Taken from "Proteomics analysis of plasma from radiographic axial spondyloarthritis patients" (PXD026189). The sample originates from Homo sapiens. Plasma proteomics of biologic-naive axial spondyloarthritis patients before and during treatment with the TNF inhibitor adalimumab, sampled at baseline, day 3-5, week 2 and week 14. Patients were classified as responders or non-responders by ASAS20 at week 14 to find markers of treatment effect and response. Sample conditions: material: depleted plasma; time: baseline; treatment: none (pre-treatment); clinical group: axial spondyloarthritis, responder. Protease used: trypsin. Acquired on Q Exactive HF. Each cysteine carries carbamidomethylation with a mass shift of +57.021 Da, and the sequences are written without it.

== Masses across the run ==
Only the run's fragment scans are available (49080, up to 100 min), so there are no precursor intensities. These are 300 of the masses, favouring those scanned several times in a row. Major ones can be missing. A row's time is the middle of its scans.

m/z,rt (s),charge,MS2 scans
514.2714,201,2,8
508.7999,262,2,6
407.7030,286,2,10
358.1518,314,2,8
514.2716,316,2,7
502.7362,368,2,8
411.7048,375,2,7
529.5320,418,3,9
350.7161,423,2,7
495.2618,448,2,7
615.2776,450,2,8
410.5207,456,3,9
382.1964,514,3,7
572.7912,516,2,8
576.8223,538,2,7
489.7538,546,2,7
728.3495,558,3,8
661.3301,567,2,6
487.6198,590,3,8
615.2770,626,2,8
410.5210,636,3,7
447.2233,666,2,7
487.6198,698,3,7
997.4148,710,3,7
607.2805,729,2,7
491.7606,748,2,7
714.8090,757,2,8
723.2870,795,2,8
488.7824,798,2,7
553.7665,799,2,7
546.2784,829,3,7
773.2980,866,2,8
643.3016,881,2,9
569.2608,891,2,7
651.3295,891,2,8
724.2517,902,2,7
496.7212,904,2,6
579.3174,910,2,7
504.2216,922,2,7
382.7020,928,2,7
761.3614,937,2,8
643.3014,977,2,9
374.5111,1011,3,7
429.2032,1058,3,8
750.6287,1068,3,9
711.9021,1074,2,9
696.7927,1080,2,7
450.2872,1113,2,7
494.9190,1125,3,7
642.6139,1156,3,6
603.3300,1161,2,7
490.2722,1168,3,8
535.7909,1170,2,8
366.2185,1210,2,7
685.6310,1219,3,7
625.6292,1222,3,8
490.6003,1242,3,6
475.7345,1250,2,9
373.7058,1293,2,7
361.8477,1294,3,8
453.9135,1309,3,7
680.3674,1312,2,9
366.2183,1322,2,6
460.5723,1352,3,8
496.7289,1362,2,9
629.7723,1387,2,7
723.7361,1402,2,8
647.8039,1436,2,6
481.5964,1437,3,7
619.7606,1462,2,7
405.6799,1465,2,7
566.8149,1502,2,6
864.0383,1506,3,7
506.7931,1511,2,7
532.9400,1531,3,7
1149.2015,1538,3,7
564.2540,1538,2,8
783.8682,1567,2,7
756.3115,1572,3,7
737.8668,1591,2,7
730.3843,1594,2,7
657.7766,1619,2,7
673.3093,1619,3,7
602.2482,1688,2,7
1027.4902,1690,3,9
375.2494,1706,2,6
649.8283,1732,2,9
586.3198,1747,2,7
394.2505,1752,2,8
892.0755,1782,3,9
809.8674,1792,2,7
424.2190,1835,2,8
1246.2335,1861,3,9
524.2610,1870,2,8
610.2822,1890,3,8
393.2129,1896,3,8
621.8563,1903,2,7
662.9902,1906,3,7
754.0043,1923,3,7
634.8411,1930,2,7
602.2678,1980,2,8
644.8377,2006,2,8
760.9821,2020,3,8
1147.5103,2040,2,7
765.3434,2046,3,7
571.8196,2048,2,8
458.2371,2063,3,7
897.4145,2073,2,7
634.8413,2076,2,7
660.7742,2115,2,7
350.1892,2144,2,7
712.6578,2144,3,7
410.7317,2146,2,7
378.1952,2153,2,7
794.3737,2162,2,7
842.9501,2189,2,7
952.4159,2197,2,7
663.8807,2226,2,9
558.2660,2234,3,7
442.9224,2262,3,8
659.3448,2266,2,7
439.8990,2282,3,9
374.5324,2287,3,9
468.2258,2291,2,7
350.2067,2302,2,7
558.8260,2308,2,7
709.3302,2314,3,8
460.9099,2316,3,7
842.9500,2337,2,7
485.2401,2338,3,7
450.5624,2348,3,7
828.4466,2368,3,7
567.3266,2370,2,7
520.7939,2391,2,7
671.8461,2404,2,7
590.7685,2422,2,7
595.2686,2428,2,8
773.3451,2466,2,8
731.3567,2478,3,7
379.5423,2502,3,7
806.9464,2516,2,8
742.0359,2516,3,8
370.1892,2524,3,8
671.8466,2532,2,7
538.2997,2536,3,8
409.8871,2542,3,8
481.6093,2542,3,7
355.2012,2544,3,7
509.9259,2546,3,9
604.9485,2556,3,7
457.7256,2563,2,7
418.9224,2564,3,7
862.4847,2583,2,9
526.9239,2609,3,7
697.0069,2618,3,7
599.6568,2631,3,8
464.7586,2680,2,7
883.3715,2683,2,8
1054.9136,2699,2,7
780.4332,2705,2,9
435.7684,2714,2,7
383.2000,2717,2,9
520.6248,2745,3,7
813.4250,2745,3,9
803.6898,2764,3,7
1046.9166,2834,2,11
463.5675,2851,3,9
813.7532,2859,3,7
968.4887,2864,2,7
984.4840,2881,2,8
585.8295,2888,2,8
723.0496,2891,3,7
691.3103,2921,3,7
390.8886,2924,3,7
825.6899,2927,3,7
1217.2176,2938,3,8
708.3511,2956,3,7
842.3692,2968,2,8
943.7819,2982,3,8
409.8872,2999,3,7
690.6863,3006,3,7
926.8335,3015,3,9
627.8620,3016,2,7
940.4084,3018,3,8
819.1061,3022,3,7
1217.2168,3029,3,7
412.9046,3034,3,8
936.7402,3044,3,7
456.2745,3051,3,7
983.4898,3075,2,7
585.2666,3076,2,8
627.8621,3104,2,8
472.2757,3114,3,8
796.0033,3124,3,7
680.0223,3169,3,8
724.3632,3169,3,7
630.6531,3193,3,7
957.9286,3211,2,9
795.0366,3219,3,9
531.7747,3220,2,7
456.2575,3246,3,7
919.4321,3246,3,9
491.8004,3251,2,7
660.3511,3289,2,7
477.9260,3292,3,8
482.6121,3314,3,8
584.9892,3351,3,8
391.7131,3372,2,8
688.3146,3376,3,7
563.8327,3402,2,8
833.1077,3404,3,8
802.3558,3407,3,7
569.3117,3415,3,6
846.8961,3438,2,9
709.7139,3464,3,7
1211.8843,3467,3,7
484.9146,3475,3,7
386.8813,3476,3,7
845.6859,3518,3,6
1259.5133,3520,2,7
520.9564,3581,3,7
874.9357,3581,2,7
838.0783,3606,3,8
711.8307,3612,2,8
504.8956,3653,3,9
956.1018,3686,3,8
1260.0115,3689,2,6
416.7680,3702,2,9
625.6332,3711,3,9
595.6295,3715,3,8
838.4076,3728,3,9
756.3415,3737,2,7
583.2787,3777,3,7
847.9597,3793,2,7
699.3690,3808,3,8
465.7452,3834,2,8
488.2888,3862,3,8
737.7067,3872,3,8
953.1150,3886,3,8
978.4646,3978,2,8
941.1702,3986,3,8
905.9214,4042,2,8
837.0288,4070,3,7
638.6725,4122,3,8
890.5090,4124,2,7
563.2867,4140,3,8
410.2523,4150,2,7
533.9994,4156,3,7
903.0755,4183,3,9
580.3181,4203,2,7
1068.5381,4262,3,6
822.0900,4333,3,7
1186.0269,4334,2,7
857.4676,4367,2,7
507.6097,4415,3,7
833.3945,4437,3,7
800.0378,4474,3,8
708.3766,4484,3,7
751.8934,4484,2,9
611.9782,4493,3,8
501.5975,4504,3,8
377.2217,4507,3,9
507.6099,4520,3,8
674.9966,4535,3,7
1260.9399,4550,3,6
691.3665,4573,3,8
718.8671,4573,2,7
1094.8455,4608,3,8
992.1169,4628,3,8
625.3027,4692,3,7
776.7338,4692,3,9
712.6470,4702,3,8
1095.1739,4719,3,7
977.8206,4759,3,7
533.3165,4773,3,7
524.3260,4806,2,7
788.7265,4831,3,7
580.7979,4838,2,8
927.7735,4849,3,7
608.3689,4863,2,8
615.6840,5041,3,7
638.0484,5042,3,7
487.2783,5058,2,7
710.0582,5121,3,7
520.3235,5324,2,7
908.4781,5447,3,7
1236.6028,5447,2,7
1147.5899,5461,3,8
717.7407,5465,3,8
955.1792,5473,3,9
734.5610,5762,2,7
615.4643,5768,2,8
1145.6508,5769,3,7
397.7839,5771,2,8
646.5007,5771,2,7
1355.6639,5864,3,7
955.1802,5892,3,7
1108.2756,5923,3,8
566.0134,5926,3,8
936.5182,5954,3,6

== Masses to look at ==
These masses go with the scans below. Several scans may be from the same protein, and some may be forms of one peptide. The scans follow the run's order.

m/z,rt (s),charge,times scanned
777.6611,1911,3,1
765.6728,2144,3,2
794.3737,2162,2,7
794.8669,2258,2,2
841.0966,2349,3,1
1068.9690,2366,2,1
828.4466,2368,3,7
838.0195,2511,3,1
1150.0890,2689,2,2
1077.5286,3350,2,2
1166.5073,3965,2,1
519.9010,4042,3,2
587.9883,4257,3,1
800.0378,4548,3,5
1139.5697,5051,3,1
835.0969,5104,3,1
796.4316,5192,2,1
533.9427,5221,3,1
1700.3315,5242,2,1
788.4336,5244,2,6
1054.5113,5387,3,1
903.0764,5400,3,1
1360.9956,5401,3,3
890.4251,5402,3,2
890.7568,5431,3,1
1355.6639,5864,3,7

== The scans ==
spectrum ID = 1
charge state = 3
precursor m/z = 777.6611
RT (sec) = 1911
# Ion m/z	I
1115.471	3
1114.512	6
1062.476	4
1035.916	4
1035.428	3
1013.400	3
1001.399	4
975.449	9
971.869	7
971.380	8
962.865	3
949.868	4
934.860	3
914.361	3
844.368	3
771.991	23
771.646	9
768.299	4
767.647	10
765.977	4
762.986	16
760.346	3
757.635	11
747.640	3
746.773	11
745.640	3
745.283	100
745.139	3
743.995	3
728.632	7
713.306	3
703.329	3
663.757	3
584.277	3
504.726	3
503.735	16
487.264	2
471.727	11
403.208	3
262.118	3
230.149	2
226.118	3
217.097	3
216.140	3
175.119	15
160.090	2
Assignments:
175.119 → y1
262.118 → b2
487.264 → y4
584.277 → y5-NH3
771.646 → precursor-H2O³⁺
771.991 → precursor-NH3³⁺
914.361 → y15²⁺
962.865 → b16-NH3²⁺
971.380 → b16²⁺
975.449 → y8
1035.428 → b17²⁺
1062.476 → y9
Putative IDs:
#1 FNKNNEGTYYSPNYNPQSR with a calcium ion in place of two protons (+37.947 Da); the site is not settled (prob. 40%)
Protein: Ceruloplasmin (CP, P00450), if the peptide is right

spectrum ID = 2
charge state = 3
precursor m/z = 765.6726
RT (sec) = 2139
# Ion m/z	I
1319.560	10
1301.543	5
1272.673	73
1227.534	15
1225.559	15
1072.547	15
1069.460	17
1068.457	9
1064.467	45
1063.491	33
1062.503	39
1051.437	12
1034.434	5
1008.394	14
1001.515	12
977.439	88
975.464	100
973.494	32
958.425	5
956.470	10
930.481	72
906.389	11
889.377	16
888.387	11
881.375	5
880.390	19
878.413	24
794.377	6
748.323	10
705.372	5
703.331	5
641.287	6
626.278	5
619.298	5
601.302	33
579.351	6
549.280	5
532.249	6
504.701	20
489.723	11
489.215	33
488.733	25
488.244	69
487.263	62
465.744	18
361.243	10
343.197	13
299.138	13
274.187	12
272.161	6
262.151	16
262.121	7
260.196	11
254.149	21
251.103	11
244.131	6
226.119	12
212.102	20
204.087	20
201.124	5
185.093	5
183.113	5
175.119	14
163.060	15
Assignments:
175.119 → y1
244.131 → y4²⁺
262.121 → b2
262.151 → y2
299.138 → internal-SPN
487.263 → y4
601.302 → y5
878.413 → y7
889.377 → b8-H2O
975.464 → y8
1062.503 → y9
1225.559 → y10
Putative IDs:
#1 FNKN[+0.9840]N[+0.9840]EGTYYSPNYNPQSR (prob. 35%)
#2 FNKN[+0.9840]NEGTYYSPN[+0.9840]YNPQSR (prob. 20%)
#3 FNKNN[+0.9840]EGTYYSPN[+0.9840]YNPQSR (prob. 20%)
#4 FN[+0.9840]KN[+0.9840]NEGTYYSPNYNPQSR (prob. 5%)
Positional isomers that this scan does not fully resolve.
Protein: Ceruloplasmin (CP, P00450), if the peptide is right

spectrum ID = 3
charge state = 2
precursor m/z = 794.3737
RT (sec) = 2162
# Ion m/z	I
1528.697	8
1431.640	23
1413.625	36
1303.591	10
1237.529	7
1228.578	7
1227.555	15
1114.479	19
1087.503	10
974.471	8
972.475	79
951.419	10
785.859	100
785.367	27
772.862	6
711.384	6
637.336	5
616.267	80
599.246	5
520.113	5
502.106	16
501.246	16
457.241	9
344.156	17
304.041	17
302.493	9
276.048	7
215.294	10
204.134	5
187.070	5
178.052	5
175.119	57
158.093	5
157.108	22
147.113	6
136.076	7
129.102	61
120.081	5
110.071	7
Assignments:
120.081 → F immonium
136.076 → Y immonium
157.108 → y1-H2O
158.093 → y1-NH3
175.119 → y1
187.070 → internal-GE
344.156 → y3-NH3
457.241 → y4-NH3
501.246 → b4
599.246 → b5-NH3
616.267 → b5
637.336 → y5
785.367 → precursor-H2O²⁺
785.859 → precursor-NH3²⁺
951.419 → b8
972.475 → y8
1087.503 → y9
1114.479 → b9
1227.555 → b10
1303.591 → y11
1413.625 → b12
1431.640 → y12
Putative IDs:
#1 RQSEDSTFYLGER (prob. 99%)
Protein: Ceruloplasmin (CP, P00450)

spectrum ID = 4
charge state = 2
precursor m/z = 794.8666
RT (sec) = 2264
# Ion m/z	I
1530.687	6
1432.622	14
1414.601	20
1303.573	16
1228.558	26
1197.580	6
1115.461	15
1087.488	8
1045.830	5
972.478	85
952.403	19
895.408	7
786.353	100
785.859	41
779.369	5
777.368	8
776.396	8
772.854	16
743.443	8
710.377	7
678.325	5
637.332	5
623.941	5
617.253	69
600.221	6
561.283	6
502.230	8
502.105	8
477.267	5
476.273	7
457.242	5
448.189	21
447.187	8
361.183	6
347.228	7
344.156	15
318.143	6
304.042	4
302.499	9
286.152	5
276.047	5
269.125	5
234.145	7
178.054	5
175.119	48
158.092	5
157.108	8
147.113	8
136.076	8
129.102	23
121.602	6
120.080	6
Compared with scan 3, the neutral mass is about 0.99 Da heavier. The peaks in common include that scan's y1, y5, y8, y9 and y11. Shifted by that mass: scan 3's b4 to 502.230, b5 to 617.253, b8 to 952.403, b9 to 1115.461, b10 to 1228.558.
Assignments:
120.080 → F immonium
136.076 → Y immonium
157.108 → y1-H2O
158.092 → y1-NH3
175.119 → y1
269.125 → b2-NH3
286.152 → b2
344.156 → y3-NH3
361.183 → y3
457.242 → y4-NH3
502.230 → b4
600.221 → b5-NH3
617.253 → b5
637.332 → y5
785.859 → precursor-H2O²⁺
786.353 → precursor-NH3²⁺
952.403 → b8
972.478 → y8
1087.488 → y9
1115.461 → b9
1228.558 → b10
1303.573 → y11
1414.601 → b12
1432.622 → y12
Putative IDs:
#1 RQ[+0.9840]SEDSTFYLGER (prob. 99%)
Protein: Ceruloplasmin (CP, P00450)

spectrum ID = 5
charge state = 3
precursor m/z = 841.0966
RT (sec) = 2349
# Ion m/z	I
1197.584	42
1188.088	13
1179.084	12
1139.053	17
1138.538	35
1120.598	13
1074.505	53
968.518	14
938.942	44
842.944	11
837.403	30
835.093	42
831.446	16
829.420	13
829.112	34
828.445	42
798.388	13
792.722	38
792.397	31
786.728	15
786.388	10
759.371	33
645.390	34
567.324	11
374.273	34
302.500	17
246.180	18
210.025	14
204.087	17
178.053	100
Assignments: no assignments
Putative IDs: no confident match

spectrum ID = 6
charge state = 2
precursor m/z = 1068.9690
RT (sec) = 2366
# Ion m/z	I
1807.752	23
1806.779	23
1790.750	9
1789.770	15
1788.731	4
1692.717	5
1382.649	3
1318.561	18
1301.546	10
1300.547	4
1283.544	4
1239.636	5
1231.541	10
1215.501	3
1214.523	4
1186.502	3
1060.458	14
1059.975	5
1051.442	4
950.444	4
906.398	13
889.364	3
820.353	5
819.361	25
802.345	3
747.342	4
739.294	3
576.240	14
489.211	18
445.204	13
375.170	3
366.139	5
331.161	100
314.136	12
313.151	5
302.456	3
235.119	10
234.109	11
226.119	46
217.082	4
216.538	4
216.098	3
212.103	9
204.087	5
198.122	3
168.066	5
Assignments:
198.122 → internal-PQ-CO
212.103 → internal-PN
216.098 → y2-H2O
217.082 → y2-NH3
226.119 → internal-PQ
234.109 → y2
313.151 → y3-H2O
314.136 → y3-NH3
331.161 → y3
445.204 → y4
489.211 → internal-PNYN
747.342 → b6
802.345 → y7-NH3
819.361 → y7
889.364 → y8-NH3
906.398 → y8
1051.442 → b9-NH3
1059.975 → precursor-H2O²⁺
1060.458 → precursor-NH3²⁺
1214.523 → b10-NH3
1215.501 → y10-NH3
1231.541 → b10
1300.547 → b11-H2O
1301.546 → b11-NH3
1318.561 → b11
1692.717 → b14
1788.731 → b15-H2O
1789.770 → b15-NH3
1806.779 → b15
Putative IDs:
#1 FNKNNEGTYYSPNYNPQS (prob. 90%)
Protein: Ceruloplasmin (CP, P00450)

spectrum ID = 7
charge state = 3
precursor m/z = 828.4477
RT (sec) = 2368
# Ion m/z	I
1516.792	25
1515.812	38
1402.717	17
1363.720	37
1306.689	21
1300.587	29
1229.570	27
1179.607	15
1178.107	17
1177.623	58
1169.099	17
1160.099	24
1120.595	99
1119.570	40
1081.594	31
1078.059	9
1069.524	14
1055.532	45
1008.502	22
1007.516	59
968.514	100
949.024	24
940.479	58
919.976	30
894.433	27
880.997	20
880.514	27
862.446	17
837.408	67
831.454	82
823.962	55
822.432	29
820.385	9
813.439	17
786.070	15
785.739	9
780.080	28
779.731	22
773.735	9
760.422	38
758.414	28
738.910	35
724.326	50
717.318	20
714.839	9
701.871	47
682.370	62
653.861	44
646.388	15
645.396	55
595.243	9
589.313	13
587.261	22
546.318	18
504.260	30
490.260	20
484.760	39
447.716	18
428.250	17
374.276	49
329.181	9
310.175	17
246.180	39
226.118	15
Assignments:
226.118 → internal-PQ
246.180 → y2
329.181 → b3
374.276 → y3
447.716 → b8²⁺
484.760 → y9²⁺
504.260 → b9²⁺
546.318 → y5
587.261 → b5
589.313 → b11²⁺
645.396 → y6
653.861 → y12²⁺
682.370 → y13²⁺
701.871 → b13²⁺
724.326 → b6
738.910 → y14²⁺
758.414 → b14²⁺
760.422 → y7
813.439 → y8-H2O
820.385 → b7-NH3
822.432 → precursor-H2O³⁺
823.962 → y16²⁺
831.454 → y8
837.408 → b7
862.446 → b16²⁺
880.514 → y17²⁺
894.433 → b8
919.976 → b17²⁺
949.024 → y18²⁺
968.514 → y9
1007.516 → b9
1055.532 → b20²⁺
1078.059 → y20²⁺
1081.594 → y10
1119.570 → b21²⁺
1120.595 → b10
1160.099 → b22-H2O²⁺
1169.099 → b22²⁺
1177.623 → b11
1178.107 → y22²⁺
1306.689 → y12
1363.720 → y13
1402.717 → b13
1515.812 → b14
Putative IDs:
#1 KAEEEHLGILGPQLHADVGDKVK (prob. 99%)
Protein: Ceruloplasmin (CP, P00450)

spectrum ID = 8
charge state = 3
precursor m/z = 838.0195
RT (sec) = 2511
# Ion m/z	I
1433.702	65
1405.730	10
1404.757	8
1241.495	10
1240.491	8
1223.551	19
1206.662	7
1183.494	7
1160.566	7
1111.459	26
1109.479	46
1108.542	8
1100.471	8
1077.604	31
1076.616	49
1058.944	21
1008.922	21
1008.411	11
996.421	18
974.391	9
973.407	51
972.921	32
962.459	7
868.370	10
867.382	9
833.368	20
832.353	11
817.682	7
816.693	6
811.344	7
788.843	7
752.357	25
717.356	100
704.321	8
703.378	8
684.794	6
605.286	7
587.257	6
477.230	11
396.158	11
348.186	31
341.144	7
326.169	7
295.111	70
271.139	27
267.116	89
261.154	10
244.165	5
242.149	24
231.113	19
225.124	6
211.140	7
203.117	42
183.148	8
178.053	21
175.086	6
Assignments:
231.113 → b2-CH4SO
261.154 → y2
267.116 → a2
295.111 → b2
348.186 → y3
396.158 → b3
477.230 → y4
605.286 → y5
684.794 → y11²⁺
752.357 → y6
832.353 → precursor-NH3³⁺
867.382 → y7
972.921 → y16²⁺
996.421 → y8
1008.411 → y17²⁺
1058.944 → y18²⁺
1100.471 → y19-H2O²⁺
1109.479 → y19²⁺
1111.459 → y9
1240.491 → y10
1241.495 → y10 iso1
Putative IDs:
#1 M[+15.9949]FTTAPDQVDKEDEDFQESNK and a sodium ion in place of a proton (+21.982 Da), position not fixed by the fragments (prob. 90%)
Protein: Ceruloplasmin (CP, P00450)

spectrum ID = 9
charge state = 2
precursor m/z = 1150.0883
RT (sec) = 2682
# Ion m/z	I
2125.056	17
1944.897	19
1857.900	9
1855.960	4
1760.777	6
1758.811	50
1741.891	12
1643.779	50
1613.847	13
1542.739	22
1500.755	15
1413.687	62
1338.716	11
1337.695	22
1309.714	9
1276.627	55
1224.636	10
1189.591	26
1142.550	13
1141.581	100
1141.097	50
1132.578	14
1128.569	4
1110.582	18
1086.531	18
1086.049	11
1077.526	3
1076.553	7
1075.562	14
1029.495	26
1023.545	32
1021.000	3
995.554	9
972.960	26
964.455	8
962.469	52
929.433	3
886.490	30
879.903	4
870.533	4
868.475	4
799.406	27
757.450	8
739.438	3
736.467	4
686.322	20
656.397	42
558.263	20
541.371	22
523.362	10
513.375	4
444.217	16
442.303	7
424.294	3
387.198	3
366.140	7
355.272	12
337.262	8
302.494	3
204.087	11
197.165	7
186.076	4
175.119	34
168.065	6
Assignments:
175.119 → y1
337.262 → b3-H2O
355.272 → b3
387.198 → y3
424.294 → b4-H2O
442.303 → b4
444.217 → y4
513.375 → a5
523.362 → b5-H2O
541.371 → b5
558.263 → y5
656.397 → b6
686.322 → y6
739.438 → b7-H2O
757.450 → b7
799.406 → y7
868.475 → b8-H2O
879.903 → y15²⁺
886.490 → b8
929.433 → y16²⁺
962.469 → y8
964.455 → y17-NH3²⁺
972.960 → y17²⁺
995.554 → a9
1021.000 → y18-NH3²⁺
1023.545 → b9
1029.495 → y18²⁺
1075.562 → y9
1077.526 → y19-NH3²⁺
1086.049 → y19²⁺
1110.582 → b10
1141.097 → precursor-H2O²⁺
1141.581 → precursor-NH3²⁺
1189.591 → y10
1224.636 → b11
1276.627 → y11
1309.714 → a12
1337.695 → b12
1413.687 → y12
1500.755 → b13
1542.739 → y13
1613.847 → b14
1643.779 → y14
1741.891 → b15
1758.811 → y15
1855.960 → b16
1857.900 → y16
1944.897 → y17
2125.056 → b19
Putative IDs:
#1 KLISVDTEHSNIYLQNGPDR (prob. 99%)
Protein: Ceruloplasmin (CP, P00450)

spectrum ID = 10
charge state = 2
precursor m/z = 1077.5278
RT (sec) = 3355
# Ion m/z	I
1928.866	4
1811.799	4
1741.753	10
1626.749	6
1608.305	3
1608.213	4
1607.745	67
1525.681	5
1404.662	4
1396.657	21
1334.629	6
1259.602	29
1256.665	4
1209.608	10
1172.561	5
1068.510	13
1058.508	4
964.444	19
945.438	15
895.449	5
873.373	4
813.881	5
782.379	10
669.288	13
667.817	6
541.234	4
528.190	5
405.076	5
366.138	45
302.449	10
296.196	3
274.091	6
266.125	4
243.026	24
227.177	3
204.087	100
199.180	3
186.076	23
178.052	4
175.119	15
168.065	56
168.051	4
Assignments:
175.119 → y1
199.180 → a2
227.177 → b2
296.196 → b3-H2O
541.234 → y5
669.288 → y6
782.379 → y7
813.881 → y14²⁺
895.449 → b8
945.438 → y8
964.444 → y17²⁺
1058.508 → y9
1068.510 → precursor-H2O²⁺
1172.561 → y10
1209.608 → b11
1259.602 → y11
1396.657 → y12
1525.681 → y13
1626.749 → y14
1741.753 → y15
Putative IDs:
#1 LISVDTEHSNIYLQN[-17.0265]GPDR (prob. 55%)
#2 LISVDTEHSNIYLQ[-17.0265]NGPDR (prob. 15%)
Positional isomers that this scan does not fully resolve.
Protein: Ceruloplasmin (CP, P00450), if the peptide is right

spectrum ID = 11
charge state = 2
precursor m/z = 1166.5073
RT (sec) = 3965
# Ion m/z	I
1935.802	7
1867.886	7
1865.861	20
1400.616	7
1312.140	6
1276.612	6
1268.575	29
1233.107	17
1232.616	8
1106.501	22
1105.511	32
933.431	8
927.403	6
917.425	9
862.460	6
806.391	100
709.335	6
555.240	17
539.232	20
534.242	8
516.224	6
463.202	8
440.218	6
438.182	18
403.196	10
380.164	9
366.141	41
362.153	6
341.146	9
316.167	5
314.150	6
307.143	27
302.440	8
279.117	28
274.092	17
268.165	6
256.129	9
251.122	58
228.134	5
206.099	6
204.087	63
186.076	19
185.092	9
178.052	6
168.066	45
Assignments:
268.165 → internal-PGL
307.143 → y2
438.182 → y3
539.232 → y4
709.335 → y6
806.391 → y7
917.425 → y8-NH3
1105.511 → y10
1268.575 → y11
1935.802 → y17
Putative IDs:
#1 KMHSMNGFMYGNQPGLTMCK (prob. 90%)
Protein: Ceruloplasmin (CP, P00450)

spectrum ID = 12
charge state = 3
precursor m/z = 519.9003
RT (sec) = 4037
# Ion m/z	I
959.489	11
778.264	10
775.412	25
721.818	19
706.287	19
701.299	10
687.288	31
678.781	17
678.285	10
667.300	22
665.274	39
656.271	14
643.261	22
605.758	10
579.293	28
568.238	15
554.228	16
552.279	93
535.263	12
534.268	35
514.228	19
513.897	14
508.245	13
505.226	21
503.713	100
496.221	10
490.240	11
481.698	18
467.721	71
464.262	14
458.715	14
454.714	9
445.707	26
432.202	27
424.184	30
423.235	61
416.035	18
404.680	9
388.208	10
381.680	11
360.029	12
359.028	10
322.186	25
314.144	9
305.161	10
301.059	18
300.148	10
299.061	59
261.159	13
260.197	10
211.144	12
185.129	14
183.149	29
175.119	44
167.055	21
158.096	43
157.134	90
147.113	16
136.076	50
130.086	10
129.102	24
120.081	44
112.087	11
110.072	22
Assignments:
112.087 → R-NH3 immonium
120.081 → F immonium
136.076 → Y immonium
157.134 → a2
175.119 → y1
185.129 → b2
305.161 → y2-NH3
322.186 → y2
423.235 → y3
496.221 → y11³⁺
513.897 → precursor-H2O³⁺
514.228 → precursor-NH3³⁺
534.268 → y4-H2O
552.279 → y4
605.758 → y9²⁺
678.285 → y10-H2O²⁺
678.781 → y10-NH3²⁺
687.288 → y10²⁺
Putative IDs:
#1 ALYLQYTDETFR, carrying a calcium ion in place of two protons (+37.947 Da) at an undetermined site (prob. 90%)
Protein: Ceruloplasmin (CP, P00450)

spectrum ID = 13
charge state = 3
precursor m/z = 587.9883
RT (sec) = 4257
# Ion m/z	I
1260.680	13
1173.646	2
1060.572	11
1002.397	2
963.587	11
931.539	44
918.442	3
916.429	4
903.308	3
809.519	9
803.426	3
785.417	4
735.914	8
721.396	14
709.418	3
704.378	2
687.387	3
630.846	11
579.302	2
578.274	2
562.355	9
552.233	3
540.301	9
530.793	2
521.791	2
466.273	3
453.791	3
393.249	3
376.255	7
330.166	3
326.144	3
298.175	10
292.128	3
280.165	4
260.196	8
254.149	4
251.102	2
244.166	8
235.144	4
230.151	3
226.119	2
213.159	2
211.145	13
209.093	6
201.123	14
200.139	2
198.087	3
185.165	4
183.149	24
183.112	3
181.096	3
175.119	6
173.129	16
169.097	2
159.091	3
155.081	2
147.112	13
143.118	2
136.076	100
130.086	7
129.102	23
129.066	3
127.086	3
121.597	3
Assignments:
129.066 → b2
129.102 → y1-H2O
130.086 → y1-NH3
136.076 → Y immonium
147.112 → y1
173.129 → internal-LS-CO
183.112 → internal-LS-H2O
183.149 → internal-PL-CO
201.123 → internal-LS
211.145 → internal-PL
280.165 → internal-PLS-H2O
292.128 → b3
298.175 → internal-PLS
330.166 → internal-SIE
466.273 → y8²⁺
521.791 → y9-H2O²⁺
530.793 → y9²⁺
540.301 → internal-PLSIE
630.846 → y11²⁺
687.387 → y12²⁺
704.378 → y6-NH3
721.396 → y6
735.914 → y13²⁺
931.539 → y8
1060.572 → y9
1173.646 → y10
1260.680 → y11
Putative IDs:
#1 GAYPLSIEPIGVRFN[+0.9840]K (prob. 95%)
Protein: Ceruloplasmin (CP, P00450)

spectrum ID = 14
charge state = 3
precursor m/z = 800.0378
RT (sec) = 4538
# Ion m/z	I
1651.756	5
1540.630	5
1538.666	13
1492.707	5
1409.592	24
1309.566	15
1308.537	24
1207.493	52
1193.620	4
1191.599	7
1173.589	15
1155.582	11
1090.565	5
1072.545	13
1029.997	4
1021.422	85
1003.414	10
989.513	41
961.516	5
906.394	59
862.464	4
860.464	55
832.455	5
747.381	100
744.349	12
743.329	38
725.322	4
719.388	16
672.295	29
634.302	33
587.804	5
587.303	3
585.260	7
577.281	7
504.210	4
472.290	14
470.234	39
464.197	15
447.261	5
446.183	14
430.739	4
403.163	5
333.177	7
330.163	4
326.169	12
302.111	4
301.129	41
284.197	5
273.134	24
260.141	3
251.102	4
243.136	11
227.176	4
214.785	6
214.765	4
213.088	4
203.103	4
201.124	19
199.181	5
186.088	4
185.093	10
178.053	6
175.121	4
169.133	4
Assignments:
185.093 → internal-TT-H2O
199.181 → internal-II-CO
203.103 → internal-TT
227.176 → internal-II
243.136 → internal-IE
273.134 → a2
284.197 → internal-IGI
301.129 → b2
302.111 → internal-WD
333.177 → y3
403.163 → internal-TWD
430.739 → b7²⁺
446.183 → b3-H2O
447.261 → internal-YIGI
464.197 → b3
470.234 → y4
504.210 → internal-TTWD
577.281 → b4
585.260 → y5
587.303 → b10-H2O²⁺
587.804 → b10-H2O²⁺ iso1
634.302 → b5
672.295 → y6
719.388 → a6
725.322 → y7-H2O
743.329 → y7
747.381 → b6
860.464 → b7
906.394 → y8
961.516 → a8
989.513 → b8
1003.414 → y9-H2O
1021.422 → y9
1072.545 → b9-H2O
1090.565 → b9
1173.589 → b10-H2O
1191.599 → b10
1207.493 → y10
1308.537 → y11
1409.592 → y12
1492.707 → b12
Putative IDs:
#1 HYYIGIIETTWDYASDHGEK (prob. 99%)
Protein: Ceruloplasmin (CP, P00450)

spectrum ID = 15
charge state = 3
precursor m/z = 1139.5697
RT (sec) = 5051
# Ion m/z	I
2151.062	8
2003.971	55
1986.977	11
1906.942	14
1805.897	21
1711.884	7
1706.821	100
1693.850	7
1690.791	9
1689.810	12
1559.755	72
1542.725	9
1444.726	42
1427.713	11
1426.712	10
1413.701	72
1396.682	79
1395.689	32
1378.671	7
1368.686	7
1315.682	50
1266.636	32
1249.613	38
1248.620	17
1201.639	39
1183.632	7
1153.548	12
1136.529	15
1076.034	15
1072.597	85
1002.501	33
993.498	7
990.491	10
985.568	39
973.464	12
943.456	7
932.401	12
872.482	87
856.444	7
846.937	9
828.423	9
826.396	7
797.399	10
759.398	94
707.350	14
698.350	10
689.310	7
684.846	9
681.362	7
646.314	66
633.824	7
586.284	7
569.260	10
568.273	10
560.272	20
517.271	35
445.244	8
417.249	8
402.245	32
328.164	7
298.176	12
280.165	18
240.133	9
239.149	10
Assignments:
239.149 → b2-H2O
240.133 → b2-NH3
280.165 → internal-PTV-H2O
298.176 → internal-PTV
402.245 → y3
445.244 → internal-FPTV
517.271 → y4
560.272 → internal-PTVFD
568.273 → b5-H2O
569.260 → b5-NH3
586.284 → b5
633.824 → b10²⁺
646.314 → y5
689.310 → internal-PTVFDE
698.350 → b11-H2O²⁺
707.350 → b11²⁺
759.398 → y6
797.399 → b13-H2O²⁺
826.396 → b7-NH3
846.937 → b14-H2O²⁺
872.482 → y7
973.464 → b8-NH3
985.568 → y8
990.491 → b8
993.498 → y17-H2O²⁺
1002.501 → y17²⁺
1072.597 → y9
1076.034 → y18²⁺
1136.529 → b9-NH3
1153.548 → b9
1183.632 → y10-H2O
1201.639 → y10
1248.620 → b10-H2O
1249.613 → b10-NH3
1266.636 → b10
1315.682 → y11
1395.689 → b11-H2O
1396.682 → b11-NH3
1413.701 → b11
1426.712 → y12-H2O
1427.713 → y12-NH3
1444.726 → y12
1542.725 → y13-NH3
1559.755 → y13
1689.810 → y14-NH3
1693.850 → b14-NH3
1706.821 → y14
1805.897 → y15
1906.942 → y16
1986.977 → y17-NH3
2003.971 → y17
2151.062 → y18
Putative IDs:
#1 QKDVDKEFYLFPTVFDENESLLLEDNIR (prob. 99%)
Protein: Ceruloplasmin (CP, P00450)

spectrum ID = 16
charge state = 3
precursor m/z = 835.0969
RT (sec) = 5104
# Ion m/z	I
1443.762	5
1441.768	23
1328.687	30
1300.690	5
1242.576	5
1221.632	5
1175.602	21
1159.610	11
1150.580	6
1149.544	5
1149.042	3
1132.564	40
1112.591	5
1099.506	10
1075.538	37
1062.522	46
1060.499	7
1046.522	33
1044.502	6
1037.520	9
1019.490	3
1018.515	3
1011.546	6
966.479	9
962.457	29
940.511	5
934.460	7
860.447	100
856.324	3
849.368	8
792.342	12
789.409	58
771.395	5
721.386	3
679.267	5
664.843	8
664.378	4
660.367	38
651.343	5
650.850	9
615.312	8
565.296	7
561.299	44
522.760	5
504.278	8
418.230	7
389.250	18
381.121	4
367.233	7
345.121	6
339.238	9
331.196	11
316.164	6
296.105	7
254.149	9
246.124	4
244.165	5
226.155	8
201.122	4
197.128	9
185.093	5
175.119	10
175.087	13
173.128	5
Assignments:
175.119 → y1
197.128 → internal-PV
254.149 → internal-GPV
316.164 → internal-IW[+15.9949]
367.233 → internal-LGPV
389.250 → y3
504.278 → y4
522.760 → y9-H2O²⁺
561.299 → y5
615.312 → b12²⁺
660.367 → y6
664.843 → b13²⁺
679.267 → b6
721.386 → b14²⁺
771.395 → y7-H2O
789.409 → y7
849.368 → b8
860.447 → y8
934.460 → a9
962.457 → b9
1044.502 → y9-H2O
1062.522 → y9
1075.538 → b10
1132.564 → b11
1175.602 → y10
1300.690 → a13
1328.687 → b13
1441.768 → b14
Putative IDs:
#1 GPEEEHLGILGPVIW[+15.9949]AEVGDTIR (prob. 90%)
Protein: Ceruloplasmin (CP, P00450)

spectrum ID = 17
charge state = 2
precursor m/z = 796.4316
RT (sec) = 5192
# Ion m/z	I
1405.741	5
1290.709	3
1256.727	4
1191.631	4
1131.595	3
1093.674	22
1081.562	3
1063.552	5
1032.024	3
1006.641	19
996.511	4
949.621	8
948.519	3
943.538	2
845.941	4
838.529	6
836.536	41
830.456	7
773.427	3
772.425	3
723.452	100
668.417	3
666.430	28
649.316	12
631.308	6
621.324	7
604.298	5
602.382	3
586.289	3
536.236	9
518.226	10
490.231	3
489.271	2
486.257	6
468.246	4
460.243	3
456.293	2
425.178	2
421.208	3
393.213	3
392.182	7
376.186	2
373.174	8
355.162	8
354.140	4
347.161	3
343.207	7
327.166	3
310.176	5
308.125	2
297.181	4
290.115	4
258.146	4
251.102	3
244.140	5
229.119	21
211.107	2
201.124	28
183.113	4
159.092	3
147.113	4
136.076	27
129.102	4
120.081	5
Assignments:
136.076 → Y immonium
201.124 → a2
211.107 → b2-H2O
229.119 → b2
258.146 → internal-SGL
290.115 → internal-YSG-H2O
308.125 → internal-YSG
392.182 → b3
421.208 → internal-LYSG
518.226 → b5-H2O
536.236 → b5
621.324 → a6
631.308 → b6-H2O
649.316 → b6
830.456 → y7
943.538 → y8
Putative IDs:
#1 DLYSGLIGP[+15.9949]LIVCR (prob. 35%)
Protein: Ceruloplasmin (CP, P00450), if the peptide is right

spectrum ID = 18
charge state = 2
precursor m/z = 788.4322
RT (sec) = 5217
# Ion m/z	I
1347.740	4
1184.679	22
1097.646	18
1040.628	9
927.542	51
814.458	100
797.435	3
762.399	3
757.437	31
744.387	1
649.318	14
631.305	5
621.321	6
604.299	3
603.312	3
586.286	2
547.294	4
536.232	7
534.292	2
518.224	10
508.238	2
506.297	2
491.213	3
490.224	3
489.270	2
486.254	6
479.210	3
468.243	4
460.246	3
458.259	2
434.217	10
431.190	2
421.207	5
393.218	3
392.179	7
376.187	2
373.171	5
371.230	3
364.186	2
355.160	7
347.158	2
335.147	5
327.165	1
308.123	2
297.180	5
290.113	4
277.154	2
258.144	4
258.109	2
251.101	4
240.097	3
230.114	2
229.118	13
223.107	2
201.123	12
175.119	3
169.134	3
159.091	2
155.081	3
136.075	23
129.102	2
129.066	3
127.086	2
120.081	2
Assignments:
127.086 → internal-GP-CO
136.075 → Y immonium
155.081 → internal-GP
175.119 → y1
201.123 → a2
223.107 → internal-YS-CO
229.118 → b2
251.101 → internal-YS
258.144 → internal-SGL
277.154 → internal-LY
290.113 → internal-YSG-H2O
308.123 → internal-YSG
335.147 → y2
364.186 → a3
371.230 → internal-SGLI
392.179 → b3
421.207 → internal-LYSG
434.217 → y3
479.210 → b4
508.238 → a5
518.224 → b5-H2O
536.232 → b5
621.321 → a6
631.305 → b6-H2O
649.318 → b6
744.387 → b7-H2O
757.437 → y6
762.399 → b7
797.435 → y7-NH3
814.458 → y7
927.542 → y8
1040.628 → y9
1097.646 → y10
1184.679 → y11
1347.740 → y12
Putative IDs:
#1 DLYSGLIGPLIVCR (prob. 99%)
Protein: Ceruloplasmin (CP, P00450)

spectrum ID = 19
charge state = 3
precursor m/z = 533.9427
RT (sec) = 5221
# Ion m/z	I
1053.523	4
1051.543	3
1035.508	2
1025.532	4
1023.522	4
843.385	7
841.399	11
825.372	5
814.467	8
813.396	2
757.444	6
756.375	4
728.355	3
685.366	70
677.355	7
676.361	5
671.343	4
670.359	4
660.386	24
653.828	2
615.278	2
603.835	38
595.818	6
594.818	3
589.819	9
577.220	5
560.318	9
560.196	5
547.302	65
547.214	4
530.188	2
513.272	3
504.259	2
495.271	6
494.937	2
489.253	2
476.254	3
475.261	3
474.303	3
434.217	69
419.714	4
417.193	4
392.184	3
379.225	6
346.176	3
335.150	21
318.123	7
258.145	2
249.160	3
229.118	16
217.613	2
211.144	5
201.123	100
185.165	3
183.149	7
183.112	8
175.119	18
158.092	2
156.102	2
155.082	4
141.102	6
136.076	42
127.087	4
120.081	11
Assignments: no assignments
Putative IDs: none found

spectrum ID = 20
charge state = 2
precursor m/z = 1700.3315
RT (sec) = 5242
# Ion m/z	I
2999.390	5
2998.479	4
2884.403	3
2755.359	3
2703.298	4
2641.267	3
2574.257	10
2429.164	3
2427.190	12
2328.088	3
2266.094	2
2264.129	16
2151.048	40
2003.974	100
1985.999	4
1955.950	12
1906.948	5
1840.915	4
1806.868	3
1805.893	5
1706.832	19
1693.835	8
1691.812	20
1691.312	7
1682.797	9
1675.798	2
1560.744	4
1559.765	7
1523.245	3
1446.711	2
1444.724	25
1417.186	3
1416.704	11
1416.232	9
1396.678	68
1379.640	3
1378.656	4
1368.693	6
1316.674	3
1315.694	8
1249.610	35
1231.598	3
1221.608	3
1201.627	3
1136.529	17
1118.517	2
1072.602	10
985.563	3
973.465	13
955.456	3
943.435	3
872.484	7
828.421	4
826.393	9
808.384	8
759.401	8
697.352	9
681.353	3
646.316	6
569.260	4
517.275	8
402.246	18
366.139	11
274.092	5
Relative to scan 15, this peptide measures about 17.04 Da lighter. The peaks in common include scan 15's y11, y12, y13, y14, y15, y16, y17 and y18. Shifted by that mass: scan 15's b5 to 569.260, b8 to 973.465, b9 to 1136.529, b10 to 1249.610, b11 to 1396.678.
Assignments:
402.246 → y3
517.275 → y4
569.260 → b5
646.316 → y5
697.352 → b6
759.401 → y6
808.384 → b7-H2O
826.393 → b7
872.484 → y7
955.456 → b8-H2O
973.465 → b8
985.563 → y8
1072.602 → y9
1118.517 → b9-H2O
1136.529 → b9
1201.627 → y10
1221.608 → a10
1231.598 → b10-H2O
1249.610 → b10
1315.694 → y11
1368.693 → b23-H2O²⁺
1378.656 → b11-H2O
1379.640 → b11-NH3
1396.678 → b11
1416.232 → y23²⁺
1444.724 → y12
1523.245 → y25²⁺
1559.765 → y13
1691.312 → precursor-H2O²⁺
1691.812 → precursor-NH3²⁺
1693.835 → b14
1706.832 → y14
1805.893 → y15
1840.915 → b15
1906.948 → y16
1955.950 → b16
1985.999 → y17-H2O
2003.974 → y17
2151.048 → y18
2264.129 → y19
2328.088 → b19
2427.190 → y20
2574.257 → y21
2641.267 → b22
2703.298 → y22
2998.479 → b25
Putative IDs:
#1 [-17.0265]-QKDVDKEFYLFPTVFDENESLLLEDNIR (prob. 99%)
Protein: Ceruloplasmin (CP, P00450)

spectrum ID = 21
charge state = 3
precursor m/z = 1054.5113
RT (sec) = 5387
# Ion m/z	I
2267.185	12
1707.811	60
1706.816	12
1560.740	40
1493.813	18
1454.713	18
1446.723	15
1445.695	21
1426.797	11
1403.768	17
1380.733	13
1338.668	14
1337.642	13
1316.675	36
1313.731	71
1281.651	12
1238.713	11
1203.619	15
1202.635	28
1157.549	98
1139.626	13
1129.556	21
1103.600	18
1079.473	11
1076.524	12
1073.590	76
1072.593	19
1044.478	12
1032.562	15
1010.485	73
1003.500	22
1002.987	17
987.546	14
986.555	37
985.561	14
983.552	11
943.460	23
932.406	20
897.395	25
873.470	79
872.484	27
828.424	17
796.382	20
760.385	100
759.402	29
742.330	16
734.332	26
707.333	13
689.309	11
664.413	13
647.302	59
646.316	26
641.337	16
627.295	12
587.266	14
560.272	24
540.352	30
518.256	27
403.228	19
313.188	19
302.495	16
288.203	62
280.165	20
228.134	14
Assignments:
288.203 → y2
403.228 → y3
518.256 → y4
560.272 → internal-PTVFD
587.266 → b5
647.302 → y5
734.332 → b6
760.385 → y6
873.470 → y7
897.395 → b7
986.555 → y8
1002.987 → y17²⁺
1010.485 → b8
1073.590 → y9
1076.524 → y18²⁺
1079.473 → b18-H2O²⁺
1129.556 → a9
1157.549 → b9
1202.635 → y10
1316.675 → y11
1337.642 → b11-H2O
1445.695 → y12
1454.713 → b12
1560.740 → y13
1707.811 → y14
Putative IDs:
#1 DVDKEFYLFPTVFDENESLLLEDN[+0.9840]IR (prob. 99%)
Protein: Ceruloplasmin (CP, P00450)

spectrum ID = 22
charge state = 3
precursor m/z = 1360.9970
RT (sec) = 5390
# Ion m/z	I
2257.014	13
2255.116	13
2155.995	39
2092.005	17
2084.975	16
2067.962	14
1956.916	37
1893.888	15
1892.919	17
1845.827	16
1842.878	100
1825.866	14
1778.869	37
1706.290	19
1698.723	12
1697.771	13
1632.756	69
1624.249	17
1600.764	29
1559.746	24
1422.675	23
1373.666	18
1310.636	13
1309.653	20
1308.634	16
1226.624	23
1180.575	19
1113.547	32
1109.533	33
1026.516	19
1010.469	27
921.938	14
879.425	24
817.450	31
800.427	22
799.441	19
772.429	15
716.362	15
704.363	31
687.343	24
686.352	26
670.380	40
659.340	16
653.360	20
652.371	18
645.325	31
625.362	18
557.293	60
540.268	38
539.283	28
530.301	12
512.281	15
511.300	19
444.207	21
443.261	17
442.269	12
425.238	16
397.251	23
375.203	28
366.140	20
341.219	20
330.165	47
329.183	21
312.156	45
Assignments:
312.156 → b3-H2O
329.183 → internal-TIN
330.165 → b3
341.219 → internal-INL
375.203 → internal-NLF
397.251 → y3
425.238 → b4-H2O
442.269 → internal-TINL
444.207 → internal-DTIN
511.300 → y4
530.301 → internal-PATLF
539.283 → b5-H2O
540.268 → b5-NH3
557.293 → b5
645.325 → internal-PATLFD
652.371 → b6-H2O
653.360 → b6-NH3
670.380 → b6
687.343 → y11²⁺
799.441 → b7-H2O
800.427 → b7-NH3
817.450 → b7
921.938 → y15²⁺
1026.516 → y8
1113.547 → y9
1226.624 → y10
1373.666 → y11
1559.746 → y12
1600.764 → y28-CH4SO²⁺
1624.249 → y28-NH3²⁺
1632.756 → y28²⁺
1697.771 → y29-NH3²⁺
1706.290 → y29²⁺
1778.869 → y15-CH4SO
1825.866 → y15-NH3
1842.878 → y15
1892.919 → y16-CH4SO
1956.916 → y16
2067.962 → y17-NH3
2084.975 → y17
2092.005 → y18-CH4SO
2155.995 → y18
Putative IDs:
#1 IDTINLFPATLFDAYMVAQNPGEWM[+15.9949]LSCQNLNHLK (prob. 90%)
Protein: Ceruloplasmin (CP, P00450)

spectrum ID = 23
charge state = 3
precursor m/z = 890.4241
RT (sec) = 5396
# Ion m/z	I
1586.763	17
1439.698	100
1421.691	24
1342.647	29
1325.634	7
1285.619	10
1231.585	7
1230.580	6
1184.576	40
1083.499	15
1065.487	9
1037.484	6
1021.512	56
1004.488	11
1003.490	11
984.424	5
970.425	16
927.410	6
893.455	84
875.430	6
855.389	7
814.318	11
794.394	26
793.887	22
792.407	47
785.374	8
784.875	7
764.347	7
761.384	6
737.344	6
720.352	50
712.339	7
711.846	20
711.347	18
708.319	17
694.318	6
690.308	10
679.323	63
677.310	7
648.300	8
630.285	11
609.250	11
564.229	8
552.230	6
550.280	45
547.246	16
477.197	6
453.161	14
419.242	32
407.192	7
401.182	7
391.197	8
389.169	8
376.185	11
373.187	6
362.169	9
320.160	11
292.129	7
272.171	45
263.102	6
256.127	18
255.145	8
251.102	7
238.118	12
Assignments:
238.118 → internal-PGT-H2O
251.102 → internal-YS
255.145 → y2-NH3
256.127 → internal-PGT
263.102 → internal-FD
272.171 → y2
292.129 → internal-YQ
320.160 → b3
362.169 → internal-DVF
376.185 → internal-FDI
389.169 → internal-SSDV
407.192 → b4
419.242 → y3
453.161 → internal-YSSD
477.197 → internal-DVFD
550.280 → y4
609.250 → b6
648.300 → internal-PGTYQT
679.323 → y5
690.308 → b7-H2O
708.319 → b7
711.347 → y12-H2O²⁺
711.846 → y12-NH3²⁺
720.352 → y12²⁺
784.875 → y13-H2O²⁺
785.374 → y13-NH3²⁺
792.407 → y6
793.887 → y13²⁺
794.394 → y13²⁺ iso1
855.389 → b8
893.455 → y7
1004.488 → y8-NH3
1021.512 → y8
1065.487 → b10-H2O
1083.499 → b10
1184.576 → y9
1285.619 → y10
1342.647 → y11
1421.691 → y12-H2O
1439.698 → y12
1586.763 → y13
Putative IDs:
#1 GVYSSDVFDIFPGTYQTLEMFPR (prob. 99%)
Protein: Ceruloplasmin (CP, P00450)

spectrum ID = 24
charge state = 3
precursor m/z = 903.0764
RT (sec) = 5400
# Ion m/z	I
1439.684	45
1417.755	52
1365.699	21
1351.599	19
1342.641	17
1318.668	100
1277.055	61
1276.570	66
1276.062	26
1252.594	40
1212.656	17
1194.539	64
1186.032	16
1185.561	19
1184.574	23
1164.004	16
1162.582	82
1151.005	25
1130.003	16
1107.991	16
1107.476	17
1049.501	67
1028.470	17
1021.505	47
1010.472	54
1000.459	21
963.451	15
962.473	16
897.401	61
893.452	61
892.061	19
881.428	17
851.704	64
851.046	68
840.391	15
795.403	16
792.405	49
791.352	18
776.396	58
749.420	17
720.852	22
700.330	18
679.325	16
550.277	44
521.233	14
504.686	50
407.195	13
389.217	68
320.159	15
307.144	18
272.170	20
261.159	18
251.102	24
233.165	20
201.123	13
Relative to scan 23, the neutral mass is about 37.96 Da heavier. The peaks in common include scan 23's y4, y5, y6, y7, y8, y9, y11 and y12.
Assignments:
272.170 → y2
320.159 → b3
407.195 → b4
550.277 → y4
679.325 → y5
792.405 → y6
851.046 → y21³⁺
893.452 → y7
897.401 → precursor-NH3³⁺
1000.459 → y16²⁺
1021.505 → y8
1151.005 → y19²⁺
1184.574 → y9
1186.032 → y20-NH3²⁺
1194.539 → y20²⁺
1276.062 → y21²⁺
1276.570 → y21²⁺ iso1
1342.641 → y11
1439.684 → y12
Putative IDs:
#1 GVYSSDVFDIFPGTYQTLEMFPR + a potassium ion in place of a proton (+37.956 Da) (site open) (prob. 90%)
Protein: Ceruloplasmin (CP, P00450)

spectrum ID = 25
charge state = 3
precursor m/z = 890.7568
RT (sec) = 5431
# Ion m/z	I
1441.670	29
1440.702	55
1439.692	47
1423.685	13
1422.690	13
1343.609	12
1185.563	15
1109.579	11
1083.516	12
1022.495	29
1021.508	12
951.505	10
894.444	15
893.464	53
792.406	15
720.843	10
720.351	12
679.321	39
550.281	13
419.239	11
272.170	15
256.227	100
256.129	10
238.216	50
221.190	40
Assignments:
256.129 → internal-PGT
272.170 → y2
419.239 → y3
550.281 → y4
679.321 → y5
720.351 → y12²⁺
792.406 → y6
893.464 → y7
1021.508 → y8
1022.495 → y17-NH3²⁺
1439.692 → y12
1440.702 → y12 iso1
Putative IDs:
#1 GVYSSDVFDIFPGTYQTLEMFPR with an M+1 precursor (prob. 50%)
#2 GVYSSDVFDIFPGTYQ[+0.9840]TLEMFPR (prob. 40%)
The extra dalton could be deamidation or an isotope peak.
Protein: Ceruloplasmin (CP, P00450)

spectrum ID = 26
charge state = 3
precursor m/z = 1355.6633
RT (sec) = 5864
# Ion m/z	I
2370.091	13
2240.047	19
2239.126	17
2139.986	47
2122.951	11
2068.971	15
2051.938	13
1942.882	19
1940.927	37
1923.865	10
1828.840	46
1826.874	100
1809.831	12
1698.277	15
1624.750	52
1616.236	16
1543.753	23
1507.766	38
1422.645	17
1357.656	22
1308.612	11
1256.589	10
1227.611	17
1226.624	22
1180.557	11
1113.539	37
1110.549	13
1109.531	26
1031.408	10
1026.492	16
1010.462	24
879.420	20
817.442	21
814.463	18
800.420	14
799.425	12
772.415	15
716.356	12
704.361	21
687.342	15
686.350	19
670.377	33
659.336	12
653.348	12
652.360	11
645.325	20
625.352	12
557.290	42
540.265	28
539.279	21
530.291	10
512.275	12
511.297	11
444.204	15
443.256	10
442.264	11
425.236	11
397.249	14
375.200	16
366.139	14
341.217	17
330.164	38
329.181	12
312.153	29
Against scan 22, this peptide measures about 16.00 Da lighter. The peaks in common include that scan's b3, b5, b6, b7, y3, y4, y9 and y10. Moved by the same mass: that scan's y11 to 1357.656, y12 to 1543.753, y16 to 1940.927, y17 to 2068.971, y18 to 2139.986.
Assignments:
312.153 → b3-H2O
329.181 → internal-TIN
330.164 → b3
341.217 → internal-INL
375.200 → internal-NLF
397.249 → y3
425.236 → b4-H2O
442.264 → internal-TINL
443.256 → b4
444.204 → internal-DTIN
511.297 → y4
530.291 → internal-PATLF
539.279 → b5-H2O
540.265 → b5-NH3
557.290 → b5
645.325 → internal-PATLFD
652.360 → b6-H2O
653.348 → b6-NH3
670.377 → b6
799.425 → b7-H2O
800.420 → b7-NH3
817.442 → b7
1026.492 → y17-NH3²⁺
1113.539 → y9
1226.624 → y10
1357.656 → y11
1543.753 → y12
1616.236 → y28-NH3²⁺
1624.750 → y28²⁺
1698.277 → y29²⁺
1809.831 → y15-NH3
1826.874 → b16
1923.865 → y16-NH3
1940.927 → y16
2051.938 → y17-NH3
2068.971 → y17
2122.951 → y18-NH3
2139.986 → y18
2239.126 → b20
2370.091 → y20
Putative IDs:
#1 IDTINLFPATLFDAYMVAQNPGEWMLSCQNLNHLK (prob. 99%)
Protein: Ceruloplasmin (CP, P00450)

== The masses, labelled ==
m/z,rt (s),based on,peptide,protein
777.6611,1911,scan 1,"FNKNNEGTYYSPNYNPQSR, carrying a calcium ion in place of two protons (+37.947 Da) at an undetermined site (only a guess)","CP, if the peptide is right"
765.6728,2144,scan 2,FNKN[+0.9840]N[+0.9840]EGTYYSPNYNPQSR (only a guess),"CP, if the peptide is right"
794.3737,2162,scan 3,RQSEDSTFYLGER,CP
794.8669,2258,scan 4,RQ[+0.9840]SEDSTFYLGER,CP
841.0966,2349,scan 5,unlabelled,-
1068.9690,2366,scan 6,FNKNNEGTYYSPNYNPQS,CP
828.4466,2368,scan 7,KAEEEHLGILGPQLHADVGDKVK,CP
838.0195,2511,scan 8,"M[+15.9949]FTTAPDQVDKEDEDFQESNK plus a sodium ion in place of a proton (+21.982 Da), site not determined",CP
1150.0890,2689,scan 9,KLISVDTEHSNIYLQNGPDR,CP
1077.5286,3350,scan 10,LISVDTEHSNIYLQN[-17.0265]GPDR (uncertain),"CP, if the peptide is right"
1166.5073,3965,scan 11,KMHSMNGFMYGNQPGLTMCK,CP
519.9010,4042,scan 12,"ALYLQYTDETFR plus a calcium ion in place of two protons (+37.947 Da), site not determined",CP
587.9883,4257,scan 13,GAYPLSIEPIGVRFN[+0.9840]K,CP
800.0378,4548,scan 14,HYYIGIIETTWDYASDHGEK,CP
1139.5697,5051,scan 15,QKDVDKEFYLFPTVFDENESLLLEDNIR,CP
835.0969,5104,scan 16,GPEEEHLGILGPVIW[+15.9949]AEVGDTIR,CP
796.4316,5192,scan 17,DLYSGLIGP[+15.9949]LIVCR (only a guess),"CP, if the peptide is right"
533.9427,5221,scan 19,unlabelled,-
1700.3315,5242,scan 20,[-17.0265]-QKDVDKEFYLFPTVFDENESLLLEDNIR,CP
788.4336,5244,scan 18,DLYSGLIGPLIVCR,CP
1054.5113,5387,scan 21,DVDKEFYLFPTVFDENESLLLEDN[+0.9840]IR,CP
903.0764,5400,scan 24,"GVYSSDVFDIFPGTYQTLEMFPR plus a potassium ion in place of a proton (+37.956 Da), site not determined",CP
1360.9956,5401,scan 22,IDTINLFPATLFDAYMVAQNPGEWM[+15.9949]LSCQNLNHLK,CP
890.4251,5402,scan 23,GVYSSDVFDIFPGTYQTLEMFPR,CP
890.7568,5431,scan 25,GVYSSDVFDIFPGTYQTLEMFPR with an M+1 precursor (uncertain),CP
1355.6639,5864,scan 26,IDTINLFPATLFDAYMVAQNPGEWMLSCQNLNHLK,CP

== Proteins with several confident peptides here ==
- Scans 3, 4, 6, 7, 8, 9, 11, 12, 13, 14, 15, 16, 18, 20, 21, 22, 23, 24, 25 and 26: 15 peptides of Ceruloplasmin (CP, P00450). These scans cover residues 23-62, 70-81, 311-345, 440-462, 469-499, 571-638, 720-732, 799-821, 888-901 and 1009-1031 of its 1065 residues. Scans 1, 2, 10 and 17 may belong here too.